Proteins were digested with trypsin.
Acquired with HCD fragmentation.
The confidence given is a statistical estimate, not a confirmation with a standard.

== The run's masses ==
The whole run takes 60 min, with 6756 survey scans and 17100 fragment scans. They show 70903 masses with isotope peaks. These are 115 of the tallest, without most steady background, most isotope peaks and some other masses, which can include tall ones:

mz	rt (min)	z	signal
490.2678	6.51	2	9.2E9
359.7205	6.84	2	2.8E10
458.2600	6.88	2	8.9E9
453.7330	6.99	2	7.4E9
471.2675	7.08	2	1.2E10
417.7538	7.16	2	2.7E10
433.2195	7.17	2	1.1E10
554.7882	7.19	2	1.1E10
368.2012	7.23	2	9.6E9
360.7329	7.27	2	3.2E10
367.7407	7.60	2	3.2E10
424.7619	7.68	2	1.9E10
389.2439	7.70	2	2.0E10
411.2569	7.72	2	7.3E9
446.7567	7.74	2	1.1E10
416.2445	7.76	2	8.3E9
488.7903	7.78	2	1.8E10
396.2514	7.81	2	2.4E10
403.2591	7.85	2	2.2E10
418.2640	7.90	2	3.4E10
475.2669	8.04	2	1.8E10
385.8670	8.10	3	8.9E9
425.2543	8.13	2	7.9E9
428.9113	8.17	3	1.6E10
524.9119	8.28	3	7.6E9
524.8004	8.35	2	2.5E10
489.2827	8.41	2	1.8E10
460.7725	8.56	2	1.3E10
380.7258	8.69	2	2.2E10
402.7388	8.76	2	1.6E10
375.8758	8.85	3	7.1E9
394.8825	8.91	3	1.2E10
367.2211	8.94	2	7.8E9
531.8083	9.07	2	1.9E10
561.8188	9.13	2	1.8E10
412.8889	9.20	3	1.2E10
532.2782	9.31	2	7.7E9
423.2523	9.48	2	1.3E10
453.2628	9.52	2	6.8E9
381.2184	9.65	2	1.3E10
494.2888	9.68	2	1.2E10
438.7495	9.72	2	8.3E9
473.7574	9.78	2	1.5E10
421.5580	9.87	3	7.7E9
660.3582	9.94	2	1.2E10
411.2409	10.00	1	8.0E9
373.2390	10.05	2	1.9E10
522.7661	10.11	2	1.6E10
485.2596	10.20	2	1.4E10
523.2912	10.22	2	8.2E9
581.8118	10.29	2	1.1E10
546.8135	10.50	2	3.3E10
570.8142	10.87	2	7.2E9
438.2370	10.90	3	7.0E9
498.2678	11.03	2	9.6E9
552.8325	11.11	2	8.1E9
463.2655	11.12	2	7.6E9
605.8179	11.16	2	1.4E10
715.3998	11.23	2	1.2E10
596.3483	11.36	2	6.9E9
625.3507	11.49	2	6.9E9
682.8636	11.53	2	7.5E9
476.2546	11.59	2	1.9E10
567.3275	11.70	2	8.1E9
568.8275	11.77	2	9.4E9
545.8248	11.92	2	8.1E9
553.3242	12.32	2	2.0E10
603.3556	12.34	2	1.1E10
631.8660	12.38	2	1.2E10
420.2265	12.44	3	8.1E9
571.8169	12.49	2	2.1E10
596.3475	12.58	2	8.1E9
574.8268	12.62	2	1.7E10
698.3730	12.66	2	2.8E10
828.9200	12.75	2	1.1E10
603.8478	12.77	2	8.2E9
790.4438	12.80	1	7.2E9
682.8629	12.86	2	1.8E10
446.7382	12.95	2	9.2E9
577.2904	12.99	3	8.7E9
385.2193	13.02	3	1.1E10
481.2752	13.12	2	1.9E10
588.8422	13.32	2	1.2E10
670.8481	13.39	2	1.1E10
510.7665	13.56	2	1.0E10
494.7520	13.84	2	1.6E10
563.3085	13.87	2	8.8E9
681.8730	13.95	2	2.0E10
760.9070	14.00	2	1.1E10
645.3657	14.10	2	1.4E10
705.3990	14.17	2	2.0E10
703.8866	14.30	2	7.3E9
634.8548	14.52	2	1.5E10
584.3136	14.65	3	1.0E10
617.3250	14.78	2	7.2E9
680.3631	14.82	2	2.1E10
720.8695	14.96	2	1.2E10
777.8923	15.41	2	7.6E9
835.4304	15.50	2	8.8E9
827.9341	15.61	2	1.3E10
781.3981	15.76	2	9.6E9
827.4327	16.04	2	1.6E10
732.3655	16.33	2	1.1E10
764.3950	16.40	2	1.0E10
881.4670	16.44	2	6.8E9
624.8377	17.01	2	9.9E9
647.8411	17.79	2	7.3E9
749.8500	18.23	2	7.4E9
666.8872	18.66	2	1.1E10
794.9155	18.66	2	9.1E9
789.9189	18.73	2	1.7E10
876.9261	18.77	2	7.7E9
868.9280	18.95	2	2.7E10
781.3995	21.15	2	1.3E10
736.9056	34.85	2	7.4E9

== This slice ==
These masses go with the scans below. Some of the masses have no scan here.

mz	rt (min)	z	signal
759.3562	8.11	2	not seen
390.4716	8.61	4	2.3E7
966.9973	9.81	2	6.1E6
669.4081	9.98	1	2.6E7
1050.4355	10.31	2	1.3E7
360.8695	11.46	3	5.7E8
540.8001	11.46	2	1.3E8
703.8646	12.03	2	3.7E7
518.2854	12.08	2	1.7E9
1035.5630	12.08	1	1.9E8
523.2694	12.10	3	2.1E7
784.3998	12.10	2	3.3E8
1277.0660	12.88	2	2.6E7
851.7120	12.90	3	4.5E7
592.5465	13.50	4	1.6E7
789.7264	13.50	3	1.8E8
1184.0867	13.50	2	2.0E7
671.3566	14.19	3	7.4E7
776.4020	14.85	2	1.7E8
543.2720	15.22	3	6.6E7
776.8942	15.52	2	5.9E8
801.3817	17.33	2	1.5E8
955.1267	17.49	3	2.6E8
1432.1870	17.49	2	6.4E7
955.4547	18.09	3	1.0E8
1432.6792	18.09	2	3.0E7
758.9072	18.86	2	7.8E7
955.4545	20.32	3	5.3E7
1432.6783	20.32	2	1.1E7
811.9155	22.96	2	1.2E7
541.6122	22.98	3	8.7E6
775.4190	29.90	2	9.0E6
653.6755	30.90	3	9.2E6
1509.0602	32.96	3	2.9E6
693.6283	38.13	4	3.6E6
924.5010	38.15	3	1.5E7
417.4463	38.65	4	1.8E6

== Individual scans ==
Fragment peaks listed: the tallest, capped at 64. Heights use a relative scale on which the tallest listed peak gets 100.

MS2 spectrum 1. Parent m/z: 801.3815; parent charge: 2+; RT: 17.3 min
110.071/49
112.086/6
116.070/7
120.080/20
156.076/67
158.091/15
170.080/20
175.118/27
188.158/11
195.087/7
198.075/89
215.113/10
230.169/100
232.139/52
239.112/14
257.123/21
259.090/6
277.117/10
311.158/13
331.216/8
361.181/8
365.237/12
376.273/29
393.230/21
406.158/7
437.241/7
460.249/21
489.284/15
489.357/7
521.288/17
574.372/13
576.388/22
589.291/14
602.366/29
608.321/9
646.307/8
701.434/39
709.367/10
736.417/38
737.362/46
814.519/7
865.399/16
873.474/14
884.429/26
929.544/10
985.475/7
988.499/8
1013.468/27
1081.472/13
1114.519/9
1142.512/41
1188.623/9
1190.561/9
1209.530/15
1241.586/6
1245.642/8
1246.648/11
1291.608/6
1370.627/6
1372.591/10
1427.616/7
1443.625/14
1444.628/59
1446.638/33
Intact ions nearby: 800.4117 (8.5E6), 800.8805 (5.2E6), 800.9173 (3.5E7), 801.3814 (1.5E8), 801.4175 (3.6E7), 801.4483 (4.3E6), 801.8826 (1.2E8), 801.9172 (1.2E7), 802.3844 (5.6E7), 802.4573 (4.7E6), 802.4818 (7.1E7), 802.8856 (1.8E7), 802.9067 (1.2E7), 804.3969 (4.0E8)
Match: [TMT6plex]-YQSEFEEVEGR
Confidence: 0.99
Ions assigned:
175.12 → y1
232.14 → y2
361.18 → y3
460.25 → y4
589.29 → y5
865.40 → y7
1081.47 → y9
1209.53 → y10
393.23 → b1
521.29 → b2
608.32 → b3
737.36 → b4
884.43 → b5
1013.47 → b6
1142.51 → b7
1241.59 → b8
1370.63 → b9
158.09 → y1-NH3
215.11 → y2-NH3
365.24 → a1
709.37 → a4
985.48 → a6
1114.52 → a7
406.16 → EFE internal
112.09 → R-NH3 immonium
120.08 → F immonium
230.17 → intact tag

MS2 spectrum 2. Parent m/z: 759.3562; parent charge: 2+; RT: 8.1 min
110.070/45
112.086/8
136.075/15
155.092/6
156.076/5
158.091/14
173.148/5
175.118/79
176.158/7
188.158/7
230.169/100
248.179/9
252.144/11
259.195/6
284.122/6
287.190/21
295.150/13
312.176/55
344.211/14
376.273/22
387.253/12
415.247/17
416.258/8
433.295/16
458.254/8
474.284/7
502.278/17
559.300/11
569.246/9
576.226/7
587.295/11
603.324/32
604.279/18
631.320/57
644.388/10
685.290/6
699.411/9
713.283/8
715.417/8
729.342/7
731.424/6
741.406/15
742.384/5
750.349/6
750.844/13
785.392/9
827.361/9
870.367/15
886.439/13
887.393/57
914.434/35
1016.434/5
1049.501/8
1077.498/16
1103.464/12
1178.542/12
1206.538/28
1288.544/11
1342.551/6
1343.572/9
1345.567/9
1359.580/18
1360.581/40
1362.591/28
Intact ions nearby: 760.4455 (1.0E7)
Match: [TMT6plex]-GQSEPGEYEHR
Confidence: 0.99
Ions assigned:
175.12 → y1
312.18 → y2
604.28 → y4
887.39 → y7
1016.43 → y8
1103.46 → y9
287.19 → b1
415.25 → b2
502.28 → b3
631.32 → b4
785.39 → b6
914.43 → b7
1077.50 → b8
1206.54 → b9
158.09 → y1-NH3
295.15 → y2-NH3
870.37 → y7-NH3
259.20 → a1
387.25 → a2
474.28 → a3
603.32 → a4
886.44 → a7
1049.50 → a8
1178.54 → a9
750.35 → precursor-H2O++
750.84 → precursor-NH3++
284.12 → EPG internal
576.23 → PGEYE internal
713.28 → PGEYEH internal
110.07 → H immonium
112.09 → R-NH3 immonium
136.08 → Y immonium
230.17 → intact tag

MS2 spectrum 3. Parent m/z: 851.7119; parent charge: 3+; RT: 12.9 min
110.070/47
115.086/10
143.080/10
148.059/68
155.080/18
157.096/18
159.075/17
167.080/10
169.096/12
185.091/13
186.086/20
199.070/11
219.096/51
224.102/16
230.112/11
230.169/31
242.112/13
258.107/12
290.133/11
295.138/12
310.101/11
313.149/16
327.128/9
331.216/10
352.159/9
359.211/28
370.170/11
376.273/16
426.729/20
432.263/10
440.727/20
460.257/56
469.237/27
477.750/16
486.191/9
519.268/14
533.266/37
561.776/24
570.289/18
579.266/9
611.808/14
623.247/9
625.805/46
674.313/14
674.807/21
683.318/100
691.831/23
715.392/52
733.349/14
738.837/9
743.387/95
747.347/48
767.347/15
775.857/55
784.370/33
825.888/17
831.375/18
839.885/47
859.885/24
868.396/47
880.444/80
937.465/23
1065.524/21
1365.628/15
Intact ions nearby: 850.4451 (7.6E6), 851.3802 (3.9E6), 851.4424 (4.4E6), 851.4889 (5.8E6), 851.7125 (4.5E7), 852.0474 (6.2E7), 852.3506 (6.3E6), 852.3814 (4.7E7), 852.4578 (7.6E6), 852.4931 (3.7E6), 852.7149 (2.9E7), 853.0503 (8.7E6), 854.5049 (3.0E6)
Match: [TMT6plex]-ETPWHGQGQDQGQGPSQESAAE
Confidence: 0.99
Ions assigned:
148.06 → y1
219.10 → y2
290.13 → y3
359.21 → b1
460.26 → b2
743.39 → b4
880.44 → b5
440.73 → b5++
937.47 → b6
469.24 → b6++
1065.52 → b7
533.27 → b7++
561.78 → b8++
625.81 → b9++
1365.63 → b10
683.32 → b10++
747.35 → b11++
775.86 → b12++
839.89 → b13++
868.40 → b14++
674.31 → b10-H2O++
674.81 → b10-NH3++
738.84 → b11-NH3++
767.35 → b12-NH3++
831.38 → b13-NH3++
859.89 → b14-NH3++
331.22 → a1
432.26 → a2
715.39 → a4
115.09 → AA-CO internal
143.08 → AA internal
155.08 → GP internal
157.10 → PS-CO internal
159.08 → SA internal
167.08 → PS-H2O internal
185.09 → PS internal
186.09 → GQ internal
224.10 → GPS-H2O internal
230.11 → SAA internal
242.11 → GPS internal
258.11 → QE internal
295.14 → PSQ-H2O internal
313.15 → PSQ internal
370.17 → QGPS internal
110.07 → H immonium
230.17 → intact tag

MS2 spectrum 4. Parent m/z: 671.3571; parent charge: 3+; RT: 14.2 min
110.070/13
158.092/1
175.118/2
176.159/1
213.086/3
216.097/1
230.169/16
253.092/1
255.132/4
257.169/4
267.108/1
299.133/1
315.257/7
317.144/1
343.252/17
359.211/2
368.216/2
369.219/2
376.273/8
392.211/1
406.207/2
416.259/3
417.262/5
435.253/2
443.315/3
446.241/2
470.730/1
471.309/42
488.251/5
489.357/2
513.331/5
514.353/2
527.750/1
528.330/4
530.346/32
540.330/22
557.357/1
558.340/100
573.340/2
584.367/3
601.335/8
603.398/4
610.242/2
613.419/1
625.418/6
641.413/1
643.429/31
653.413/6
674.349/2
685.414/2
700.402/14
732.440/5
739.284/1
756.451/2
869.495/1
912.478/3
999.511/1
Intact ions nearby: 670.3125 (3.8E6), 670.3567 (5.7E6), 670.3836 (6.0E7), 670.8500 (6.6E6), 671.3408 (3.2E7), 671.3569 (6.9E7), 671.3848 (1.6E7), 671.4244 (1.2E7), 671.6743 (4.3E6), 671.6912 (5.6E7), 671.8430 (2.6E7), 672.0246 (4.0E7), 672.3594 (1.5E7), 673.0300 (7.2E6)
Match: [TMT6plex]-EEIVPDSQEATAHK[TMT6plex]
Confidence: 0.99
Ions assigned:
376.27 → y1
513.33 → y2
257.17 → y2++
584.37 → y3
685.41 → y4
756.45 → y5
359.21 → b1
488.25 → b2
601.34 → b3
700.40 → b4
912.48 → b6
999.51 → b7
573.34 → a3
110.07 → H immonium
230.17 → intact tag

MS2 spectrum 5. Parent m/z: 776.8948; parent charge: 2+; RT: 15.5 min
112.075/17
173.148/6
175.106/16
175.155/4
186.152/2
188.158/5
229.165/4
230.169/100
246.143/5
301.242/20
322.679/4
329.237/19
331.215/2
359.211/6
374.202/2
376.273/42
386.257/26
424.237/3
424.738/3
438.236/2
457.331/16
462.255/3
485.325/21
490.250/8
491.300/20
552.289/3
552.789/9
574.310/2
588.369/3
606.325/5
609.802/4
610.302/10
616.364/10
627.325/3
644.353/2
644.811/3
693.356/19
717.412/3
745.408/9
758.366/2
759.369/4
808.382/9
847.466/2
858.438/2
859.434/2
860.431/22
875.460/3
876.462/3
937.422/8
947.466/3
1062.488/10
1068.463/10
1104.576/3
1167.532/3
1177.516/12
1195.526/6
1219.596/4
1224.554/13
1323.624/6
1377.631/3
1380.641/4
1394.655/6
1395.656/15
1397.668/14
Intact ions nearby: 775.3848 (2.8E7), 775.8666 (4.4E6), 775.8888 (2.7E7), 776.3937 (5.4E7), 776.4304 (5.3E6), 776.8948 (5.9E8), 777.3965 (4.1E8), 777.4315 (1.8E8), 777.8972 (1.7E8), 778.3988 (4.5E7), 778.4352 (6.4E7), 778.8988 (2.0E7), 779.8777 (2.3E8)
Match: [TMT6plex]-VGVMEN[Deamidated]SDDK[TMT6plex]
Confidence: 0.99
Ions assigned:
376.27 → y1
491.30 → y2
606.33 → y3
693.36 → y4
808.38 → y5
937.42 → y6
1068.46 → y7
1167.53 → y8
1224.55 → y9
329.24 → b1
386.26 → b2
485.33 → b3
616.36 → b4
745.41 → b5
860.43 → b6
947.47 → b7
1062.49 → b8
1177.52 → b9
301.24 → a1
457.33 → a3
588.37 → a4
717.41 → a5
230.17 → intact tag

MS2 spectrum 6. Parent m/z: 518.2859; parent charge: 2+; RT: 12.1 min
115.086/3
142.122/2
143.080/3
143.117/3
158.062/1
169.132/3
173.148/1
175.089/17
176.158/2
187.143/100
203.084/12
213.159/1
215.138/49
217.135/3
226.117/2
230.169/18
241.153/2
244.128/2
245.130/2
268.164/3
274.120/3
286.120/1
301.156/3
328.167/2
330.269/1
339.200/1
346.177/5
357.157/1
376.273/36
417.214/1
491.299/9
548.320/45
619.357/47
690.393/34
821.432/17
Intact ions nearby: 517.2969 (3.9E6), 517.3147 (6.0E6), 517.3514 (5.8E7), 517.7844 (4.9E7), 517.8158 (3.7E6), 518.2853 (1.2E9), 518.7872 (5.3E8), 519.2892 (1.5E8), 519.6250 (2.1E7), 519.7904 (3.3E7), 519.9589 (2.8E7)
Match: TLMAAGDK[TMT6plex]
Confidence: 0.99
Ions assigned:
376.27 → y1
491.30 → y2
548.32 → y3
619.36 → y4
690.39 → y5
821.43 → y6
215.14 → b2
346.18 → b3
417.21 → b4
328.17 → b3-H2O
187.14 → a2
115.09 → AA-CO internal
143.08 → AA internal
175.09 → MA-CO internal
203.08 → MA internal
217.14 → LM-CO internal
245.13 → LM internal
274.12 → MAA internal
230.17 → intact tag

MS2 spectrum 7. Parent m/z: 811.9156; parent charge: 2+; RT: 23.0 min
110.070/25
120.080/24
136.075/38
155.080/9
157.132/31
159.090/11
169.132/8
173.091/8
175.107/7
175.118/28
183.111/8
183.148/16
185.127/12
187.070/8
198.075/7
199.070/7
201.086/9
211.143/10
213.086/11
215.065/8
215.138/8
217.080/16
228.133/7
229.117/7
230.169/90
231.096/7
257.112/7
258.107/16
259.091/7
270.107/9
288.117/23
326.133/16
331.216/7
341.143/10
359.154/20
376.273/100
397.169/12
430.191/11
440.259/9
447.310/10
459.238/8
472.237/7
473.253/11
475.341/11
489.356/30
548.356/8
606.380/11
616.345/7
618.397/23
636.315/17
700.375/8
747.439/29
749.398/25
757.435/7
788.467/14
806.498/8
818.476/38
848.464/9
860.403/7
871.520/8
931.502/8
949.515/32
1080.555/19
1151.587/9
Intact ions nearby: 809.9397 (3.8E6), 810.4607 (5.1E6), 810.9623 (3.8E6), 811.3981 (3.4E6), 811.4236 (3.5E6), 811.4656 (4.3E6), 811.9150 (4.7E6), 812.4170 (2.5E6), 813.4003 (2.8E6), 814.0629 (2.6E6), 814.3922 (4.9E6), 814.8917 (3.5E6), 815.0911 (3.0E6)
Match: AITDAAMMAEELK[TMT6plex]
Confidence: 0.99
Ions assigned:
376.27 → y1
489.36 → y2
618.40 → y3
747.44 → y4
818.48 → y5
949.52 → y6
1080.56 → y7
1151.59 → y8
185.13 → b2
472.24 → b5
931.50 → y6-H2O
157.13 → a2
258.11 → DAA internal
270.11 → TDA-H2O internal
288.12 → TDA internal
359.15 → TDAA internal
230.17 → intact tag

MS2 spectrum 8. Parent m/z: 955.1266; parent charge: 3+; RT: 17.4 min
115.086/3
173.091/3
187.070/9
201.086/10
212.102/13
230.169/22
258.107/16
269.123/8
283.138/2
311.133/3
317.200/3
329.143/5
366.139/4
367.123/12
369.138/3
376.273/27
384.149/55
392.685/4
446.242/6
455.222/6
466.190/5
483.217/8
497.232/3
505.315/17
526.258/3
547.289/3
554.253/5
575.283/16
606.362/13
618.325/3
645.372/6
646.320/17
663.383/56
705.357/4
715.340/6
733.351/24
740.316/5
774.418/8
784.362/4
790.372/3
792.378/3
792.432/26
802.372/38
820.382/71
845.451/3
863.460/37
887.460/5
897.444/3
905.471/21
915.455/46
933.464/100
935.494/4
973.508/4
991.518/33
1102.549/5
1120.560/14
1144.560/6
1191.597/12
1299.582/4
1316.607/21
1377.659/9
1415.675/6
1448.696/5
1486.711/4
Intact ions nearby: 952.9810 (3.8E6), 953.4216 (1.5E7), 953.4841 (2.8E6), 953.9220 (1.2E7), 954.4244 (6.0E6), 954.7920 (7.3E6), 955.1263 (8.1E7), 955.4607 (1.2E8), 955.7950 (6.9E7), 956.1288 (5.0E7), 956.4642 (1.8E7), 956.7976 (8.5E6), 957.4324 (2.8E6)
Match: [TMT6plex]-SEEASSLPNGDVAGEAEGAAEGTEK[TMT6plex]
Confidence: 0.99
Ions assigned:
376.27 → y1
505.32 → y2
606.36 → y3
663.38 → y4
792.43 → y5
863.46 → y6
991.52 → y8
1120.56 → y9
1191.60 → y10
1377.66 → y12
1448.70 → y13
317.20 → b1
446.24 → b2
575.28 → b3
646.32 → b4
733.35 → b5
820.38 → b6
933.46 → b7
1144.56 → b9
1316.61 → b11
1415.68 → b12
1486.71 → b13
645.37 → y4-H2O
774.42 → y5-H2O
845.45 → y6-H2O
973.51 → y8-H2O
1102.55 → y9-H2O
715.34 → b5-H2O
802.37 → b6-H2O
915.46 → b7-H2O
1299.58 → b11-NH3
547.29 → a3
618.33 → a4
705.36 → a5
905.47 → a7
173.09 → EA-CO internal
187.07 → GE internal
201.09 → EA internal
212.10 → PN internal
258.11 → AGE internal
269.12 → PNG internal
329.14 → AGEA internal
384.15 → PNGD internal
483.22 → PNGDV internal
554.25 → PNGDVA internal
230.17 → intact tag

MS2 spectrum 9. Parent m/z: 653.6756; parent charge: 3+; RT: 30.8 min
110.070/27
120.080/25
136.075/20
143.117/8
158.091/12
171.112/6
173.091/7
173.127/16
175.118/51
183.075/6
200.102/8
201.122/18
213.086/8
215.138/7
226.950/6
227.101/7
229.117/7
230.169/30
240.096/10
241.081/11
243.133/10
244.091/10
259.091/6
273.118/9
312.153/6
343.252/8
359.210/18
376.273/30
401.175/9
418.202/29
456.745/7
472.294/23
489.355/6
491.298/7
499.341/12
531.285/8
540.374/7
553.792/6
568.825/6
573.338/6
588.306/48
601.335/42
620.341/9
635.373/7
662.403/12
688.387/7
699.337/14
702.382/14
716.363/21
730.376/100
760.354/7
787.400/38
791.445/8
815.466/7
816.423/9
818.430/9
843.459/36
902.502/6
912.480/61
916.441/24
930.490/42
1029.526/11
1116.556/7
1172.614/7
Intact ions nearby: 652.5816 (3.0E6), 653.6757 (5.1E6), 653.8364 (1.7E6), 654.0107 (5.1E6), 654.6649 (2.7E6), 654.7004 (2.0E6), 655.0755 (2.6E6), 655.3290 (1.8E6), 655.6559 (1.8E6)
Match: [TMT6plex]-ELEELSLEAQGIGADR
Confidence: 0.99
Ions assigned:
175.12 → y1
418.20 → y4
531.29 → y5
588.31 → y6
716.36 → y7
787.40 → y8
916.44 → y9
1029.53 → y10
1116.56 → y11
359.21 → b1
472.29 → b2
601.34 → b3
730.38 → b4
843.46 → b5
930.49 → b6
1172.61 → b8
158.09 → y1-NH3
273.12 → y2-NH3
401.18 → y4-NH3
699.34 → y7-NH3
912.48 → b6-H2O
573.34 → a3
702.38 → a4
815.47 → a5
902.50 → a6
143.12 → GI-CO internal
171.11 → GI internal
173.13 → LS-CO internal
200.10 → AQ internal
201.12 → LS internal
215.14 → LE-CO internal
241.08 → EE-H2O internal
243.13 → LE internal
244.09 → GAD internal
259.09 → EE internal
230.17 → intact tag

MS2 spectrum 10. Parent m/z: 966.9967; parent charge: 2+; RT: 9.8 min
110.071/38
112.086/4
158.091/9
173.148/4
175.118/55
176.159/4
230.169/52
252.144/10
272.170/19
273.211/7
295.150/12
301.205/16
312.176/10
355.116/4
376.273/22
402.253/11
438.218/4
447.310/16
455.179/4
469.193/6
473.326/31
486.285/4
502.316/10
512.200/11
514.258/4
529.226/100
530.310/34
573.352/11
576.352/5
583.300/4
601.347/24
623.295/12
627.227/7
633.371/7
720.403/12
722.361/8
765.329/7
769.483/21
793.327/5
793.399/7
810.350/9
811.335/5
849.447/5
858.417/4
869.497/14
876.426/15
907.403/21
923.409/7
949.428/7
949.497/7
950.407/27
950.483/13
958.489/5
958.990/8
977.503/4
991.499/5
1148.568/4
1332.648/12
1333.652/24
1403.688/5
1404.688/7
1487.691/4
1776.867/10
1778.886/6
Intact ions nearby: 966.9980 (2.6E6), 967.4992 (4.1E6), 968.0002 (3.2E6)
Match: [TMT6plex]-ATQAPSGNQESGEAK[TMT6plex]
Confidence: 0.99
Ions assigned:
376.27 → y1
447.31 → y2
576.35 → y3
633.37 → y4
720.40 → y5
849.45 → y6
977.50 → y7
1148.57 → y9
1332.65 → y11
1403.69 → y12
301.21 → b1
402.25 → b2
530.31 → b3
601.35 → b4
273.21 → a1
502.32 → a3
573.35 → a4
958.49 → precursor-NH3++
230.17 → intact tag
958.99 → precursor-NH3++ 13C
1404.69 → y12 13C

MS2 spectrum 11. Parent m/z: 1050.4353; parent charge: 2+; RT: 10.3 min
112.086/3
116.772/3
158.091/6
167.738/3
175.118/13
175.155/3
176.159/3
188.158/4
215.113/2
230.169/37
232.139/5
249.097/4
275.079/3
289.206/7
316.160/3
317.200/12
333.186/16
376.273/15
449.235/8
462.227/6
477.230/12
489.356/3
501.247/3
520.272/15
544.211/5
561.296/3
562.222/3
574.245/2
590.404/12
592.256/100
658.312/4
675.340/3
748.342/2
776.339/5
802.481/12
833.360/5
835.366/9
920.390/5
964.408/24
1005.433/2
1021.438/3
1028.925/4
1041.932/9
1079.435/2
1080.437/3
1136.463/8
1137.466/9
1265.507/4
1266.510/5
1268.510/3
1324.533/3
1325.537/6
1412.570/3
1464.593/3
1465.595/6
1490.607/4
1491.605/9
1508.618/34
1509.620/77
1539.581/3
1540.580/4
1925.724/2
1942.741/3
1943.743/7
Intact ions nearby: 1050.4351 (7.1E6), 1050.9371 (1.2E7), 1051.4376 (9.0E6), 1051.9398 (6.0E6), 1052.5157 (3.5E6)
Match: [TMT6plex]-SC[Carbamidomethyl]DPSGSTDEC[Carbamidomethyl]NVETGR
Confidence: 0.99
Ions assigned:
175.12 → y1
232.14 → y2
333.19 → y3
462.23 → y4
561.30 → y5
675.34 → y6
835.37 → y7
964.41 → y8
1079.44 → y9
1324.53 → y12
1508.62 → y14
317.20 → b1
477.23 → b2
592.26 → b3
776.34 → b5
833.36 → b6
920.39 → b7
1021.44 → b8
1136.46 → b9
1265.51 → b10
1539.58 → b12
158.09 → y1-NH3
215.11 → y2-NH3
316.16 → y3-NH3
658.31 → y6-NH3
1490.61 → y14-H2O
1491.61 → y14-NH3
574.25 → b3-H2O
289.21 → a1
449.24 → a2
748.34 → a5
1041.93 → precursor-NH3++
275.08 → C[Carbamidomethyl]N internal
112.09 → R-NH3 immonium
230.17 → intact tag
1080.44 → y9 13C
1137.47 → b9 13C
1266.51 → b10 13C
1325.54 → y12 13C
1540.58 → b12 13C

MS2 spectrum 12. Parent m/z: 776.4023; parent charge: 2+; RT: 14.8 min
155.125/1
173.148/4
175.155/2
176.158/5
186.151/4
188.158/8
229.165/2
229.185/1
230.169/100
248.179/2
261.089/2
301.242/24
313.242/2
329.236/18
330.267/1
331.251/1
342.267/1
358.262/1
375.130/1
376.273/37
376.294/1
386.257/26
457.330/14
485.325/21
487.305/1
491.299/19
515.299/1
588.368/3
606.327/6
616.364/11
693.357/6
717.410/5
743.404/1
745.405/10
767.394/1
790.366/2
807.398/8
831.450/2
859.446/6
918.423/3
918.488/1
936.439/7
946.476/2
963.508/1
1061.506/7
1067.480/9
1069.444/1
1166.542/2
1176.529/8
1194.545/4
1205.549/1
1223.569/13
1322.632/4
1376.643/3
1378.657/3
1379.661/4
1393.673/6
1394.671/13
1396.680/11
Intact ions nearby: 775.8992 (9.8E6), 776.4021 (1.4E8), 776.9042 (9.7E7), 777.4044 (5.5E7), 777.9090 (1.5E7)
Relative to scan 5, this peptide measures about 0.99 Da lighter. Recurring here: scan 5's b2, b3, b4, b5, y1, y2, y3 and y4. Moved by the same mass: scan 5's b6 to 859.45, b7 to 946.48, b8 to 1061.51, b9 to 1176.53, y5 to 807.40.
Match: [TMT6plex]-VGVMENSDDK[TMT6plex]
Confidence: 0.99
Ions assigned:
376.27 → y1
491.30 → y2
606.33 → y3
693.36 → y4
807.40 → y5
936.44 → y6
1067.48 → y7
1166.54 → y8
1223.57 → y9
329.24 → b1
386.26 → b2
485.33 → b3
616.36 → b4
745.41 → b5
859.45 → b6
946.48 → b7
1061.51 → b8
1176.53 → b9
790.37 → y5-NH3
918.42 → y6-H2O
1205.55 → y9-H2O
301.24 → a1
358.26 → a2
457.33 → a3
588.37 → a4
717.41 → a5
831.45 → a6
918.49 → a7
767.39 → precursor-H2O++
261.09 → ME internal
375.13 → MEN internal
230.17 → intact tag

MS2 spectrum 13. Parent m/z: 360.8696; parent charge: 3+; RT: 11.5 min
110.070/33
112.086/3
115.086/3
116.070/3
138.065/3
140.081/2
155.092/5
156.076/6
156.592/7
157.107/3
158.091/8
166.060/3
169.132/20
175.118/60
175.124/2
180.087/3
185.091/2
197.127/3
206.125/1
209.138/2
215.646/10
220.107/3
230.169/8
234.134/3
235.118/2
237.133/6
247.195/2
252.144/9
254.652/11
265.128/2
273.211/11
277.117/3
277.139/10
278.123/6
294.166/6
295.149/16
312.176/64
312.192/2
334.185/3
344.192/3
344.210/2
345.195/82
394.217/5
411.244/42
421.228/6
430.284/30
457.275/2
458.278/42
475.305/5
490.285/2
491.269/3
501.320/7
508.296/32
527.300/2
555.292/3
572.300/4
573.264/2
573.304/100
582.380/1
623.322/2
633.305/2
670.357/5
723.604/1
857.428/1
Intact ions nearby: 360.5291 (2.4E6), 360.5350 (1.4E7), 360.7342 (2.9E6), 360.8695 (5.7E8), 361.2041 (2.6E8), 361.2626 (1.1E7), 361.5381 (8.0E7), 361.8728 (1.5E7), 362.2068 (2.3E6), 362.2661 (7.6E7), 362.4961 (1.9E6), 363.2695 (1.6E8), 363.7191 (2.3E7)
Match: [TMT6plex]-DIDPVHR
Confidence: 0.99
Ions assigned:
175.12 → y1
312.18 → y2
156.59 → y2++
411.24 → y3
206.13 → y3++
508.30 → y4
254.65 → y4++
623.32 → y5
345.20 → b1
458.28 → b2
573.30 → b3
670.36 → b4
157.11 → y1-H2O
158.09 → y1-NH3
294.17 → y2-H2O
295.15 → y2-NH3
394.22 → y3-NH3
490.29 → y4-H2O
491.27 → y4-NH3
555.29 → b3-H2O
430.28 → a2
169.13 → PV-CO internal
197.13 → PV internal
209.14 → VH-CO internal
237.13 → VH internal
334.19 → PVH internal
110.07 → H immonium
112.09 → R-NH3 immonium
230.17 → intact tag

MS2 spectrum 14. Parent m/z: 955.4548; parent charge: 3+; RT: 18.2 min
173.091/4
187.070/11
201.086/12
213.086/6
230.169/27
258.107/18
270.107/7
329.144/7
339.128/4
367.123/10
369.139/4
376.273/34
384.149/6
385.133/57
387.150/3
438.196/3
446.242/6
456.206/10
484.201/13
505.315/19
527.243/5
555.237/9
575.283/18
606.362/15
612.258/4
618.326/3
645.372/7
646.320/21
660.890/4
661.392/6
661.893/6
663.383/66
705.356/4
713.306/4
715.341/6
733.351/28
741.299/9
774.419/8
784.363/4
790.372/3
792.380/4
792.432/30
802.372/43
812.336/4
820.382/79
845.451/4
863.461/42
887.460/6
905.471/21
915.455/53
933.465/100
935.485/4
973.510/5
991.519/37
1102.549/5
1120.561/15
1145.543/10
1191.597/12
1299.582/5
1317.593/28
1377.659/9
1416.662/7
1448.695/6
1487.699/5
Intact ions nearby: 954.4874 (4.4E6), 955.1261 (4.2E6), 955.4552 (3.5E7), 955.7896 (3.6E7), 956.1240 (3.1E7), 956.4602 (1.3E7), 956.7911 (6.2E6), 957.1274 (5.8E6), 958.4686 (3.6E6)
Relative to scan 8, this peptide measures about 0.98 Da heavier. Recurring here: that scan's y4, y5, y6, y8, y9, y10, y12 and y13. Shifted by that mass: that scan's b9 to 1145.54, b11 to 1317.59, b12 to 1416.66, b13 to 1487.70.
Match: [TMT6plex]-SEEASSLPN[Deamidated]GDVAGEAEGAAEGTEK[TMT6plex]
Confidence: 0.98
Ions assigned:
376.27 → y1
505.32 → y2
606.36 → y3
663.38 → y4
792.43 → y5
863.46 → y6
991.52 → y8
1120.56 → y9
1191.60 → y10
1377.66 → y12
1448.70 → y13
446.24 → b2
575.28 → b3
646.32 → b4
733.35 → b5
820.38 → b6
933.47 → b7
1145.54 → b9
1317.59 → b11
1416.66 → b12
1487.70 → b13
645.37 → y4-H2O
774.42 → y5-H2O
845.45 → y6-H2O
973.51 → y8-H2O
1102.55 → y9-H2O
715.34 → b5-H2O
802.37 → b6-H2O
915.46 → b7-H2O
1299.58 → b11-H2O
618.33 → a4
705.36 → a5
905.47 → a7
173.09 → EA-CO internal
187.07 → GE internal
201.09 → EA internal
213.09 → PN[Deamidated] internal
258.11 → AGE internal
270.11 → PN[Deamidated]G internal
329.14 → AGEA internal
385.13 → PN[Deamidated]GD internal
387.15 → N[Deamidated]GDV internal
484.20 → PN[Deamidated]GDV internal
555.24 → PN[Deamidated]GDVA internal
230.17 → intact tag

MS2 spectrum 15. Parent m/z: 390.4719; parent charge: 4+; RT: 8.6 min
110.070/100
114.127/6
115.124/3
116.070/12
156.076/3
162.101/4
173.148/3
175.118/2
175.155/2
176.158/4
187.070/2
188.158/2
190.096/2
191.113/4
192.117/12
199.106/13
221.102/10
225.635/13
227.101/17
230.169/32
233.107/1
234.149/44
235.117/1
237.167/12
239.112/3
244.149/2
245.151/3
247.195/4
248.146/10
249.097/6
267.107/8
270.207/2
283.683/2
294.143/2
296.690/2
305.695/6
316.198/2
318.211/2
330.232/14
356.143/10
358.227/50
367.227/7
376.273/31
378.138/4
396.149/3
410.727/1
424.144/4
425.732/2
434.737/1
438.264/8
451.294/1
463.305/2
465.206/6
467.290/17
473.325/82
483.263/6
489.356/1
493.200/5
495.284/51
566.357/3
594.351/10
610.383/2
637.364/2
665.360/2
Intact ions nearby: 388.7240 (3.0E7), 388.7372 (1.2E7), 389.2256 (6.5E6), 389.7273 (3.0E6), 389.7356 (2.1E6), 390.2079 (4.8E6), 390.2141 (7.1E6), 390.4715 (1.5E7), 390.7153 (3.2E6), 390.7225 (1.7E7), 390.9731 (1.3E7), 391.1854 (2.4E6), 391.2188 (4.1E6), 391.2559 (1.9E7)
Match: [TMT6plex]-QHVPEEHPK[TMT6plex]
Confidence: 0.99
Ions assigned:
376.27 → y1
473.33 → y2
237.17 → y2++
610.38 → y3
305.70 → y3++
434.74 → y5++
483.26 → y6++
358.23 → b1
495.28 → b2
248.15 → b2++
594.35 → b3
410.73 → b5++
425.73 → y5-H2O++
330.23 → a1
467.29 → a2
566.36 → a3
199.11 → PE-CO internal
227.10 → PE internal
235.12 → HP internal
239.11 → EH-CO internal
249.10 → EH-H2O internal
267.11 → EH internal
356.14 → PEE internal
378.14 → EEH-H2O internal
396.15 → EEH internal
493.20 → PEEH internal
110.07 → H immonium
230.17 → intact tag

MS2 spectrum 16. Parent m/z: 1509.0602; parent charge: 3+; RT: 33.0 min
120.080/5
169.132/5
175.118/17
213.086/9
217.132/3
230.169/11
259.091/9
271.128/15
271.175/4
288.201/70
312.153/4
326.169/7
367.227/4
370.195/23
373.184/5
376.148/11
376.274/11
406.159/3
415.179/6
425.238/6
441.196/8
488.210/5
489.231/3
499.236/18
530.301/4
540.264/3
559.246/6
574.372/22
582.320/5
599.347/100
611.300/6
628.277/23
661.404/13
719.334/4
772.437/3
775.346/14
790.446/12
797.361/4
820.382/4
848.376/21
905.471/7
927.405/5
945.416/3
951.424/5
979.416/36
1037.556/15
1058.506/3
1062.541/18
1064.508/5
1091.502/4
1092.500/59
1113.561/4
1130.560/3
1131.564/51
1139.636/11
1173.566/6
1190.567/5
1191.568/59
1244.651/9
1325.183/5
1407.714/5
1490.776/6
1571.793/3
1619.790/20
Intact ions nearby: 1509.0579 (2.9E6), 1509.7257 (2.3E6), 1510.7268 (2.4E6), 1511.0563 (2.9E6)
Match: [TMT6plex]-SESGEEMLVP[Oxidation]FQDAPVEVEENTELPDYLPEDESPTK[TMT6plex] selected as M+1
Confidence: 0.45
Competing matches: [TMT6plex]-SESGEEMLVPFQDAP[Oxidation]VEVEENTELPDYLPEDESPTK[TMT6plex] selected as M+1 [0.45]
The site of the modification is ambiguous.
Ions assigned (best match):
376.27 → y1
574.37 → y3
661.40 → y4
790.45 → y5
905.47 → y6
1131.56 → y8
1244.65 → y9
1407.71 → y10
1619.79 → y12
719.33 → b5
848.38 → b6
979.42 → b7
1092.50 → b8
1191.57 → b9
772.44 → y5-H2O
1113.56 → y8-H2O
1173.57 → b9-H2O
820.38 → a6
951.42 → a7
1064.51 → a8
213.09 → PD internal
259.09 → EE internal
326.17 → PVE internal
376.15 → PDY internal
415.18 → ESPT internal
425.24 → PVEV internal
489.23 → LPDY internal
120.08 → F immonium
230.17 → intact tag

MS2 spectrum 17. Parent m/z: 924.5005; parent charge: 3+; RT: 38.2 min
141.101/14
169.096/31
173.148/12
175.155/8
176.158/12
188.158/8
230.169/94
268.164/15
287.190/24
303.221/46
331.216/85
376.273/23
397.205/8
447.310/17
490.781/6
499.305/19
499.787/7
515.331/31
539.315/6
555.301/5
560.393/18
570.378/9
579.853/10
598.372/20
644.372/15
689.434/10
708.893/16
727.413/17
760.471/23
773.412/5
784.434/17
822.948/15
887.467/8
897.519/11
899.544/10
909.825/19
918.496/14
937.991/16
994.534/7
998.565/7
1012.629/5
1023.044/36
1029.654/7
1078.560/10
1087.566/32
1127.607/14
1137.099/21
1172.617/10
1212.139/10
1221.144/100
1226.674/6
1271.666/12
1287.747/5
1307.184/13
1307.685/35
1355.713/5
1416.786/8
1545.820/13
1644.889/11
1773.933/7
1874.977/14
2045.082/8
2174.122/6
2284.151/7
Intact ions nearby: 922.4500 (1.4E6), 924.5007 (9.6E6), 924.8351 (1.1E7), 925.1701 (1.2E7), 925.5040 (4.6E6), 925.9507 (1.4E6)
Match: [TMT6plex]-TPAVEGLTEVEEEELRAELAK[TMT6plex]
Confidence: 0.99
Ions assigned:
376.27 → y1
447.31 → y2
560.39 → y3
689.43 → y4
760.47 → y5
1029.65 → y7
515.33 → y7++
579.85 → y8++
1287.75 → y9
644.37 → y9++
1416.79 → y10
708.89 → y10++
1545.82 → y11
773.41 → y11++
1644.89 → y12
822.95 → y12++
1773.93 → y13
887.47 → y13++
1874.98 → y14
937.99 → y14++
994.53 → y15++
2045.08 → y16
1023.04 → y16++
2174.12 → y17
1087.57 → y17++
1137.10 → y18++
1172.62 → y19++
1221.14 → y20++
331.22 → b1
499.31 → b3
598.37 → b4
727.41 → b5
784.43 → b6
897.52 → b7
998.57 → b8
1127.61 → b9
1226.67 → b10
1355.71 → b11
899.54 → y6-NH3
1012.63 → y7-NH3
1078.56 → y17-H2O++
1212.14 → y20-H2O++
303.22 → a1
570.38 → a4
918.50 → precursor-H2O+++
141.10 → PA-CO internal
169.10 → PA internal
268.16 → PAV internal
397.21 → PAVE internal
230.17 → intact tag

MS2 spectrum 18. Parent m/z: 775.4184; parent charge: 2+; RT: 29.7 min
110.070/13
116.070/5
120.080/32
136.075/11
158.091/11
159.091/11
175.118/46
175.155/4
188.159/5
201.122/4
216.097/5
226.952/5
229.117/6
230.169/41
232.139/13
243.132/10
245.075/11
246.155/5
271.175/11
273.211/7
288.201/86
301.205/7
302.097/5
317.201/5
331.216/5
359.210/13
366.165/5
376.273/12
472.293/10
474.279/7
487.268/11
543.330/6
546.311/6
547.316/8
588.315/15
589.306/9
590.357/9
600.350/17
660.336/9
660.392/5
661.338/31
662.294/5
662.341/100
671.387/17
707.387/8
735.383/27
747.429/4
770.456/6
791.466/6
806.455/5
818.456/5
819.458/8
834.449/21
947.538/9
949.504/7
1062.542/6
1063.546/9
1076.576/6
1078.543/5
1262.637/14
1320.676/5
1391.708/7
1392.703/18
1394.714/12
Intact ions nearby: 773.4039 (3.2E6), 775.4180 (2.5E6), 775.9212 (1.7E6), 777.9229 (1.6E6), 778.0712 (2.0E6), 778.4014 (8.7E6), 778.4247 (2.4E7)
Match: [TMT6plex]-AGETFVLEADIR
Confidence: 0.99
Ions assigned:
175.12 → y1
288.20 → y2
301.21 → b1
487.27 → b3
588.32 → b4
735.38 → b5
834.45 → b6
947.54 → b7
1076.58 → b8
1262.64 → b10
158.09 → y1-NH3
271.18 → y2-NH3
273.21 → a1
707.39 → a5
806.46 → a6
120.08 → F immonium
230.17 → intact tag

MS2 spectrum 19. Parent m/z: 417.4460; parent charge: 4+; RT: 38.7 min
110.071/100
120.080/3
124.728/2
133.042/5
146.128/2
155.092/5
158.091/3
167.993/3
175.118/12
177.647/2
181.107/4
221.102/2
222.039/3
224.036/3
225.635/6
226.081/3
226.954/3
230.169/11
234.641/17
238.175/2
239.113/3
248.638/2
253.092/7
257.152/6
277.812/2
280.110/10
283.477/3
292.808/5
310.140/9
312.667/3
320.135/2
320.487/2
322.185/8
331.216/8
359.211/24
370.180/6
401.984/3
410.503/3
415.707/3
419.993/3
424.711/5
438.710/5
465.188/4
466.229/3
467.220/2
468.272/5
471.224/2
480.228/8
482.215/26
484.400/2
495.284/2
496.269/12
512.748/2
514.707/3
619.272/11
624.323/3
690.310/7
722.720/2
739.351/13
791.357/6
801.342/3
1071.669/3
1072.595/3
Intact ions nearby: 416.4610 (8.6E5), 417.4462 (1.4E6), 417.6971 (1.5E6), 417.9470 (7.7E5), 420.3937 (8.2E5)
Match: [TMT6plex]-EHQDHTAHC[Carbamidomethyl]FR
Confidence: 0.99
Ions assigned:
175.12 → y1
322.19 → y2
482.22 → y3
619.27 → y4
310.14 → y4++
690.31 → y5
791.36 → y6
359.21 → b1
496.27 → b2
248.64 → b2++
624.32 → b3
312.67 → b3++
739.35 → b4
370.18 → b4++
438.71 → b5++
292.81 → b5+++
158.09 → y1-NH3
465.19 → y3-NH3
480.23 → b6-H2O++
331.22 → a1
468.27 → a2
221.10 → HT-H2O internal
239.11 → HT internal
253.09 → DH internal
110.07 → H immonium
120.08 → F immonium
133.04 → C(cam) immonium
230.17 → intact tag

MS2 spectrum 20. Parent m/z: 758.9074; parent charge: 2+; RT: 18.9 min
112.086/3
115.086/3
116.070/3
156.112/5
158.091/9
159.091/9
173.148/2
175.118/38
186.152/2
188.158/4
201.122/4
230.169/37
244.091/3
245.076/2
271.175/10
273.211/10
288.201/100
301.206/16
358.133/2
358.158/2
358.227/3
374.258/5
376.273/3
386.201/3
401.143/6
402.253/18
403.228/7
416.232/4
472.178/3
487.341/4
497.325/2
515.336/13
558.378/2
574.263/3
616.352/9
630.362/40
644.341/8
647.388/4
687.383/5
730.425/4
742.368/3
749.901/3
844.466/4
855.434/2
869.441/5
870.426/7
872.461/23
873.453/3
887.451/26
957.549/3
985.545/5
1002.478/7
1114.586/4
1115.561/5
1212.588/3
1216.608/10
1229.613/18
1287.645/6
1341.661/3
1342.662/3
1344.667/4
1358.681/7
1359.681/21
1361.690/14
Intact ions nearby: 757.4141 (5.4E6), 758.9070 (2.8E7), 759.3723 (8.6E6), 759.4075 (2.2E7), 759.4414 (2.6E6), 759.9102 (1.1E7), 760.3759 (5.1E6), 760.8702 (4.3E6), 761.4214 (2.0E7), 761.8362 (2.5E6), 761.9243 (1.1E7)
Match: [TMT6plex]-ATIDQNLEDLR
Confidence: 0.99
Ions assigned:
175.12 → y1
288.20 → y2
403.23 → y3
887.45 → y7
1002.48 → y8
1115.56 → y9
1216.61 → y10
301.21 → b1
402.25 → b2
515.34 → b3
630.36 → b4
872.46 → b6
985.55 → b7
1114.59 → b8
1229.61 → b9
158.09 → y1-NH3
271.18 → y2-NH3
386.20 → y3-NH3
742.37 → y6-NH3
869.44 → y7-H2O
870.43 → y7-NH3
497.33 → b3-H2O
855.43 → b6-NH3
1212.59 → b9-NH3
273.21 → a1
374.26 → a2
487.34 → a3
844.47 → a6
957.55 → a7
749.90 → precursor-H2O++
244.09 → DQ internal
245.08 → ED internal
358.13 → DQN internal
358.16 → LED internal
112.09 → R-NH3 immonium
230.17 → intact tag

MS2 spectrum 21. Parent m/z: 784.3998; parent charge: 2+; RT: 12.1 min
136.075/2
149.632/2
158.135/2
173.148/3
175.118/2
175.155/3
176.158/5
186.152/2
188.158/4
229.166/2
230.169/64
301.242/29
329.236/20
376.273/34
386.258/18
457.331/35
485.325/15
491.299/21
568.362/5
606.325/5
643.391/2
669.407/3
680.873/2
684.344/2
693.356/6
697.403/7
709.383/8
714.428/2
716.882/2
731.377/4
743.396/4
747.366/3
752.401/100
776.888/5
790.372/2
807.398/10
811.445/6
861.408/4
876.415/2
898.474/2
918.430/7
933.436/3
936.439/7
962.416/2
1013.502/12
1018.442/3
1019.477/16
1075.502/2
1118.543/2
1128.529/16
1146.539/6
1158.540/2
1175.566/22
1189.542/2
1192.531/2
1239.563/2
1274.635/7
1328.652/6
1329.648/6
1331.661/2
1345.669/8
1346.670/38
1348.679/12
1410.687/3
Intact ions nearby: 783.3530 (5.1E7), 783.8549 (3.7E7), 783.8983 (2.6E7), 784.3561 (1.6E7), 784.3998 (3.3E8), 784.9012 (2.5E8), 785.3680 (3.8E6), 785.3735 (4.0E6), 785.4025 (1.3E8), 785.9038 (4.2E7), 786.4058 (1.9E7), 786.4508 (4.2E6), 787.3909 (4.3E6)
Relative to scan 12, this peptide measures about 16.00 Da heavier. The peaks in common include that scan's b2, b3, y1, y2, y3, y4, y5 and y6. Moved by the same mass: scan 12's b9 to 1192.53, y9 to 1239.56.
Match: [TMT6plex]-VGVM[Oxidation]ENSDDK[TMT6plex]
Confidence: 0.99
Ions assigned:
376.27 → y1
491.30 → y2
606.33 → y3
693.36 → y4
807.40 → y5
936.44 → y6
1239.56 → y9
329.24 → b1
386.26 → b2
485.33 → b3
1192.53 → b9
790.37 → y5-NH3
918.43 → y6-H2O
1019.48 → y7-CH4SO
1118.54 → y8-CH4SO
1175.57 → y9-CH4SO
568.36 → b4-CH4SO
697.40 → b5-CH4SO
743.40 → b5-H2O
811.45 → b6-CH4SO
898.47 → b7-CH4SO
1013.50 → b8-CH4SO
1128.53 → b9-CH4SO
301.24 → a1
457.33 → a3
752.40 → precursor-CH4SO++
230.17 → intact tag

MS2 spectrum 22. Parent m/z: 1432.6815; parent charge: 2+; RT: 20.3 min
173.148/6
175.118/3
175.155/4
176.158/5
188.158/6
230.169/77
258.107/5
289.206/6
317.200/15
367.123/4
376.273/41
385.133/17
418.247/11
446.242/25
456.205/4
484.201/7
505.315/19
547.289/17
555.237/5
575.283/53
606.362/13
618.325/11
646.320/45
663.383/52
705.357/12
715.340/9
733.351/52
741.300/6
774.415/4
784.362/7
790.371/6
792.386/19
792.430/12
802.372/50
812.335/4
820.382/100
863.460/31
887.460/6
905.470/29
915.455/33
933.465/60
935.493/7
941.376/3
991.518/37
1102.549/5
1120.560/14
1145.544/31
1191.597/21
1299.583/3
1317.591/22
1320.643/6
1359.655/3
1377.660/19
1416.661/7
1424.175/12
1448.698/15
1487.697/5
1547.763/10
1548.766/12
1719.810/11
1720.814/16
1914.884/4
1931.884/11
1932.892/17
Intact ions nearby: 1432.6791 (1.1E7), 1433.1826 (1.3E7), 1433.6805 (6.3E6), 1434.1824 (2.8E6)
The same neutral mass as scan 14, in a different charge state, but 2 min later. Shared peaks include that scan's y4, y5, y6, y8, y9, y10, y12 and y13.
Match: [TMT6plex]-SEEASSLPN[Deamidated]GDVAGEAEGAAEGTEK[TMT6plex]
Confidence: 0.95
Ions assigned:
376.27 → y1
505.32 → y2
606.36 → y3
663.38 → y4
792.43 → y5
863.46 → y6
991.52 → y8
1120.56 → y9
1191.60 → y10
1320.64 → y11
1377.66 → y12
1448.70 → y13
1547.76 → y14
1719.81 → y16
1931.88 → y18
317.20 → b1
446.24 → b2
575.28 → b3
646.32 → b4
733.35 → b5
820.38 → b6
933.47 → b7
1145.54 → b9
1317.59 → b11
1416.66 → b12
1487.70 → b13
774.42 → y5-H2O
1102.55 → y9-H2O
1359.66 → y12-H2O
715.34 → b5-H2O
802.37 → b6-H2O
915.46 → b7-H2O
1299.58 → b11-H2O
289.21 → a1
418.25 → a2
547.29 → a3
618.33 → a4
705.36 → a5
792.39 → a6
905.47 → a7
1424.18 → precursor-NH3++
258.11 → AGE internal
385.13 → PN[Deamidated]GD internal
484.20 → PN[Deamidated]GDV internal
555.24 → PN[Deamidated]GDVA internal
230.17 → intact tag
1548.77 → y14 13C
1720.81 → y16 13C
1932.89 → y18 13C

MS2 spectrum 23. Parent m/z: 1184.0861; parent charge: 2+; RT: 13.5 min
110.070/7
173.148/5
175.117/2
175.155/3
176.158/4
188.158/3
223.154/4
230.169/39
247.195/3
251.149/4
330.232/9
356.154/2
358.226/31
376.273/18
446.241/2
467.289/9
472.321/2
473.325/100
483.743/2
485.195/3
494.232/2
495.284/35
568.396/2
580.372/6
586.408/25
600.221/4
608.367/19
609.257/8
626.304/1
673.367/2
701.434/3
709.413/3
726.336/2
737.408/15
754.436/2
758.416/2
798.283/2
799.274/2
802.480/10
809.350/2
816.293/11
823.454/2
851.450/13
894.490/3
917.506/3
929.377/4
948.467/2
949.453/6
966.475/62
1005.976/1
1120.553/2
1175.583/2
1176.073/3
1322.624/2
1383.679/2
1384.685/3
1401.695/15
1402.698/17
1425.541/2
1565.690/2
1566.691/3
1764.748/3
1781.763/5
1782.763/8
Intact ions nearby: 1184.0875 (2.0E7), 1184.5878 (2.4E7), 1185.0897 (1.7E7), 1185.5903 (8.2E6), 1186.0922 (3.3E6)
Match: [TMT6plex]-QHLENDPGSNEDTDIPK[TMT6plex]
Confidence: 0.99
Ions assigned:
376.27 → y1
473.33 → y2
586.41 → y3
701.43 → y4
802.48 → y5
917.51 → y6
1401.70 → y11
358.23 → b1
495.28 → b2
608.37 → b3
737.41 → b4
851.45 → b5
966.48 → b6
1120.55 → b8
1565.69 → b12
1781.76 → b14
568.40 → y3-H2O
1383.68 → y11-H2O
948.47 → b6-H2O
949.45 → b6-NH3
1764.75 → b14-NH3
330.23 → a1
467.29 → a2
580.37 → a3
709.41 → a4
823.45 → a5
1175.58 → precursor-NH3++
223.15 → HL-CO internal
251.15 → HL internal
356.15 → PGSN internal
485.20 → PGSNE internal
494.23 → HLEN internal
600.22 → PGSNED internal
110.07 → H immonium
230.17 → intact tag
1384.69 → y11-H2O 13C
1402.70 → y11 13C
1566.69 → b12 13C
1782.76 → b14 13C

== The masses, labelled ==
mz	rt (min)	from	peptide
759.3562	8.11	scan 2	[TMT6plex]-GQSEPGEYEHR
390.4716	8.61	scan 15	[TMT6plex]-QHVPEEHPK[TMT6plex]
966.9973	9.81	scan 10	[TMT6plex]-ATQAPSGNQESGEAK[TMT6plex]
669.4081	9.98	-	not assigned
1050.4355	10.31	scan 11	[TMT6plex]-SC[Carbamidomethyl]DPSGSTDEC[Carbamidomethyl]NVETGR
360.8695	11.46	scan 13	[TMT6plex]-DIDPVHR
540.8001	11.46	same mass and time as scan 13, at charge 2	[TMT6plex]-DIDPVHR
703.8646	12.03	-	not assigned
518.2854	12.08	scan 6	TLMAAGDK[TMT6plex]
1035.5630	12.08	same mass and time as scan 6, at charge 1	TLMAAGDK[TMT6plex]
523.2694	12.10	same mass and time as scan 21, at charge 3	[TMT6plex]-VGVM[Oxidation]ENSDDK[TMT6plex]
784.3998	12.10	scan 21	[TMT6plex]-VGVM[Oxidation]ENSDDK[TMT6plex]
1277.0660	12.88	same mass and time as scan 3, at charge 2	[TMT6plex]-ETPWHGQGQDQGQGPSQESAAE
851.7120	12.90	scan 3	[TMT6plex]-ETPWHGQGQDQGQGPSQESAAE
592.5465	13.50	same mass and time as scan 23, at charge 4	[TMT6plex]-QHLENDPGSNEDTDIPK[TMT6plex]
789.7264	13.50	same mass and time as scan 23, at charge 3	[TMT6plex]-QHLENDPGSNEDTDIPK[TMT6plex]
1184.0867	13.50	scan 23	[TMT6plex]-QHLENDPGSNEDTDIPK[TMT6plex]
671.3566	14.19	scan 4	[TMT6plex]-EEIVPDSQEATAHK[TMT6plex]
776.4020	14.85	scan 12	[TMT6plex]-VGVMENSDDK[TMT6plex]
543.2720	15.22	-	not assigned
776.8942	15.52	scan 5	[TMT6plex]-VGVMEN[Deamidated]SDDK[TMT6plex]
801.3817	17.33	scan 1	[TMT6plex]-YQSEFEEVEGR
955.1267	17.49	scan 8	[TMT6plex]-SEEASSLPNGDVAGEAEGAAEGTEK[TMT6plex]
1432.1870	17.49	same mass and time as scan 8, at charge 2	[TMT6plex]-SEEASSLPNGDVAGEAEGAAEGTEK[TMT6plex]
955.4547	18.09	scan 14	[TMT6plex]-SEEASSLPN[Deamidated]GDVAGEAEGAAEGTEK[TMT6plex]
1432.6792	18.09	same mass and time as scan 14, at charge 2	[TMT6plex]-SEEASSLPN[Deamidated]GDVAGEAEGAAEGTEK[TMT6plex]
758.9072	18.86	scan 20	[TMT6plex]-ATIDQNLEDLR
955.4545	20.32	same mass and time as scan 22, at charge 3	[TMT6plex]-SEEASSLPN[Deamidated]GDVAGEAEGAAEGTEK[TMT6plex]
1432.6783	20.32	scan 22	[TMT6plex]-SEEASSLPN[Deamidated]GDVAGEAEGAAEGTEK[TMT6plex]
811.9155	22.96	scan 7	AITDAAMMAEELK[TMT6plex]
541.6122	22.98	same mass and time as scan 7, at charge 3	AITDAAMMAEELK[TMT6plex]
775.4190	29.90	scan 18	[TMT6plex]-AGETFVLEADIR
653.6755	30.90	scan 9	[TMT6plex]-ELEELSLEAQGIGADR
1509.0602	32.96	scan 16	[TMT6plex]-SESGEEMLVP[Oxidation]FQDAPVEVEENTELPDYLPEDESPTK[TMT6plex] selected as M+1 (site uncertain)
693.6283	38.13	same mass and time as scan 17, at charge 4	[TMT6plex]-TPAVEGLTEVEEEELRAELAK[TMT6plex]
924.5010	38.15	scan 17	[TMT6plex]-TPAVEGLTEVEEEELRAELAK[TMT6plex]
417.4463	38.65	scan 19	[TMT6plex]-EHQDHTAHC[Carbamidomethyl]FR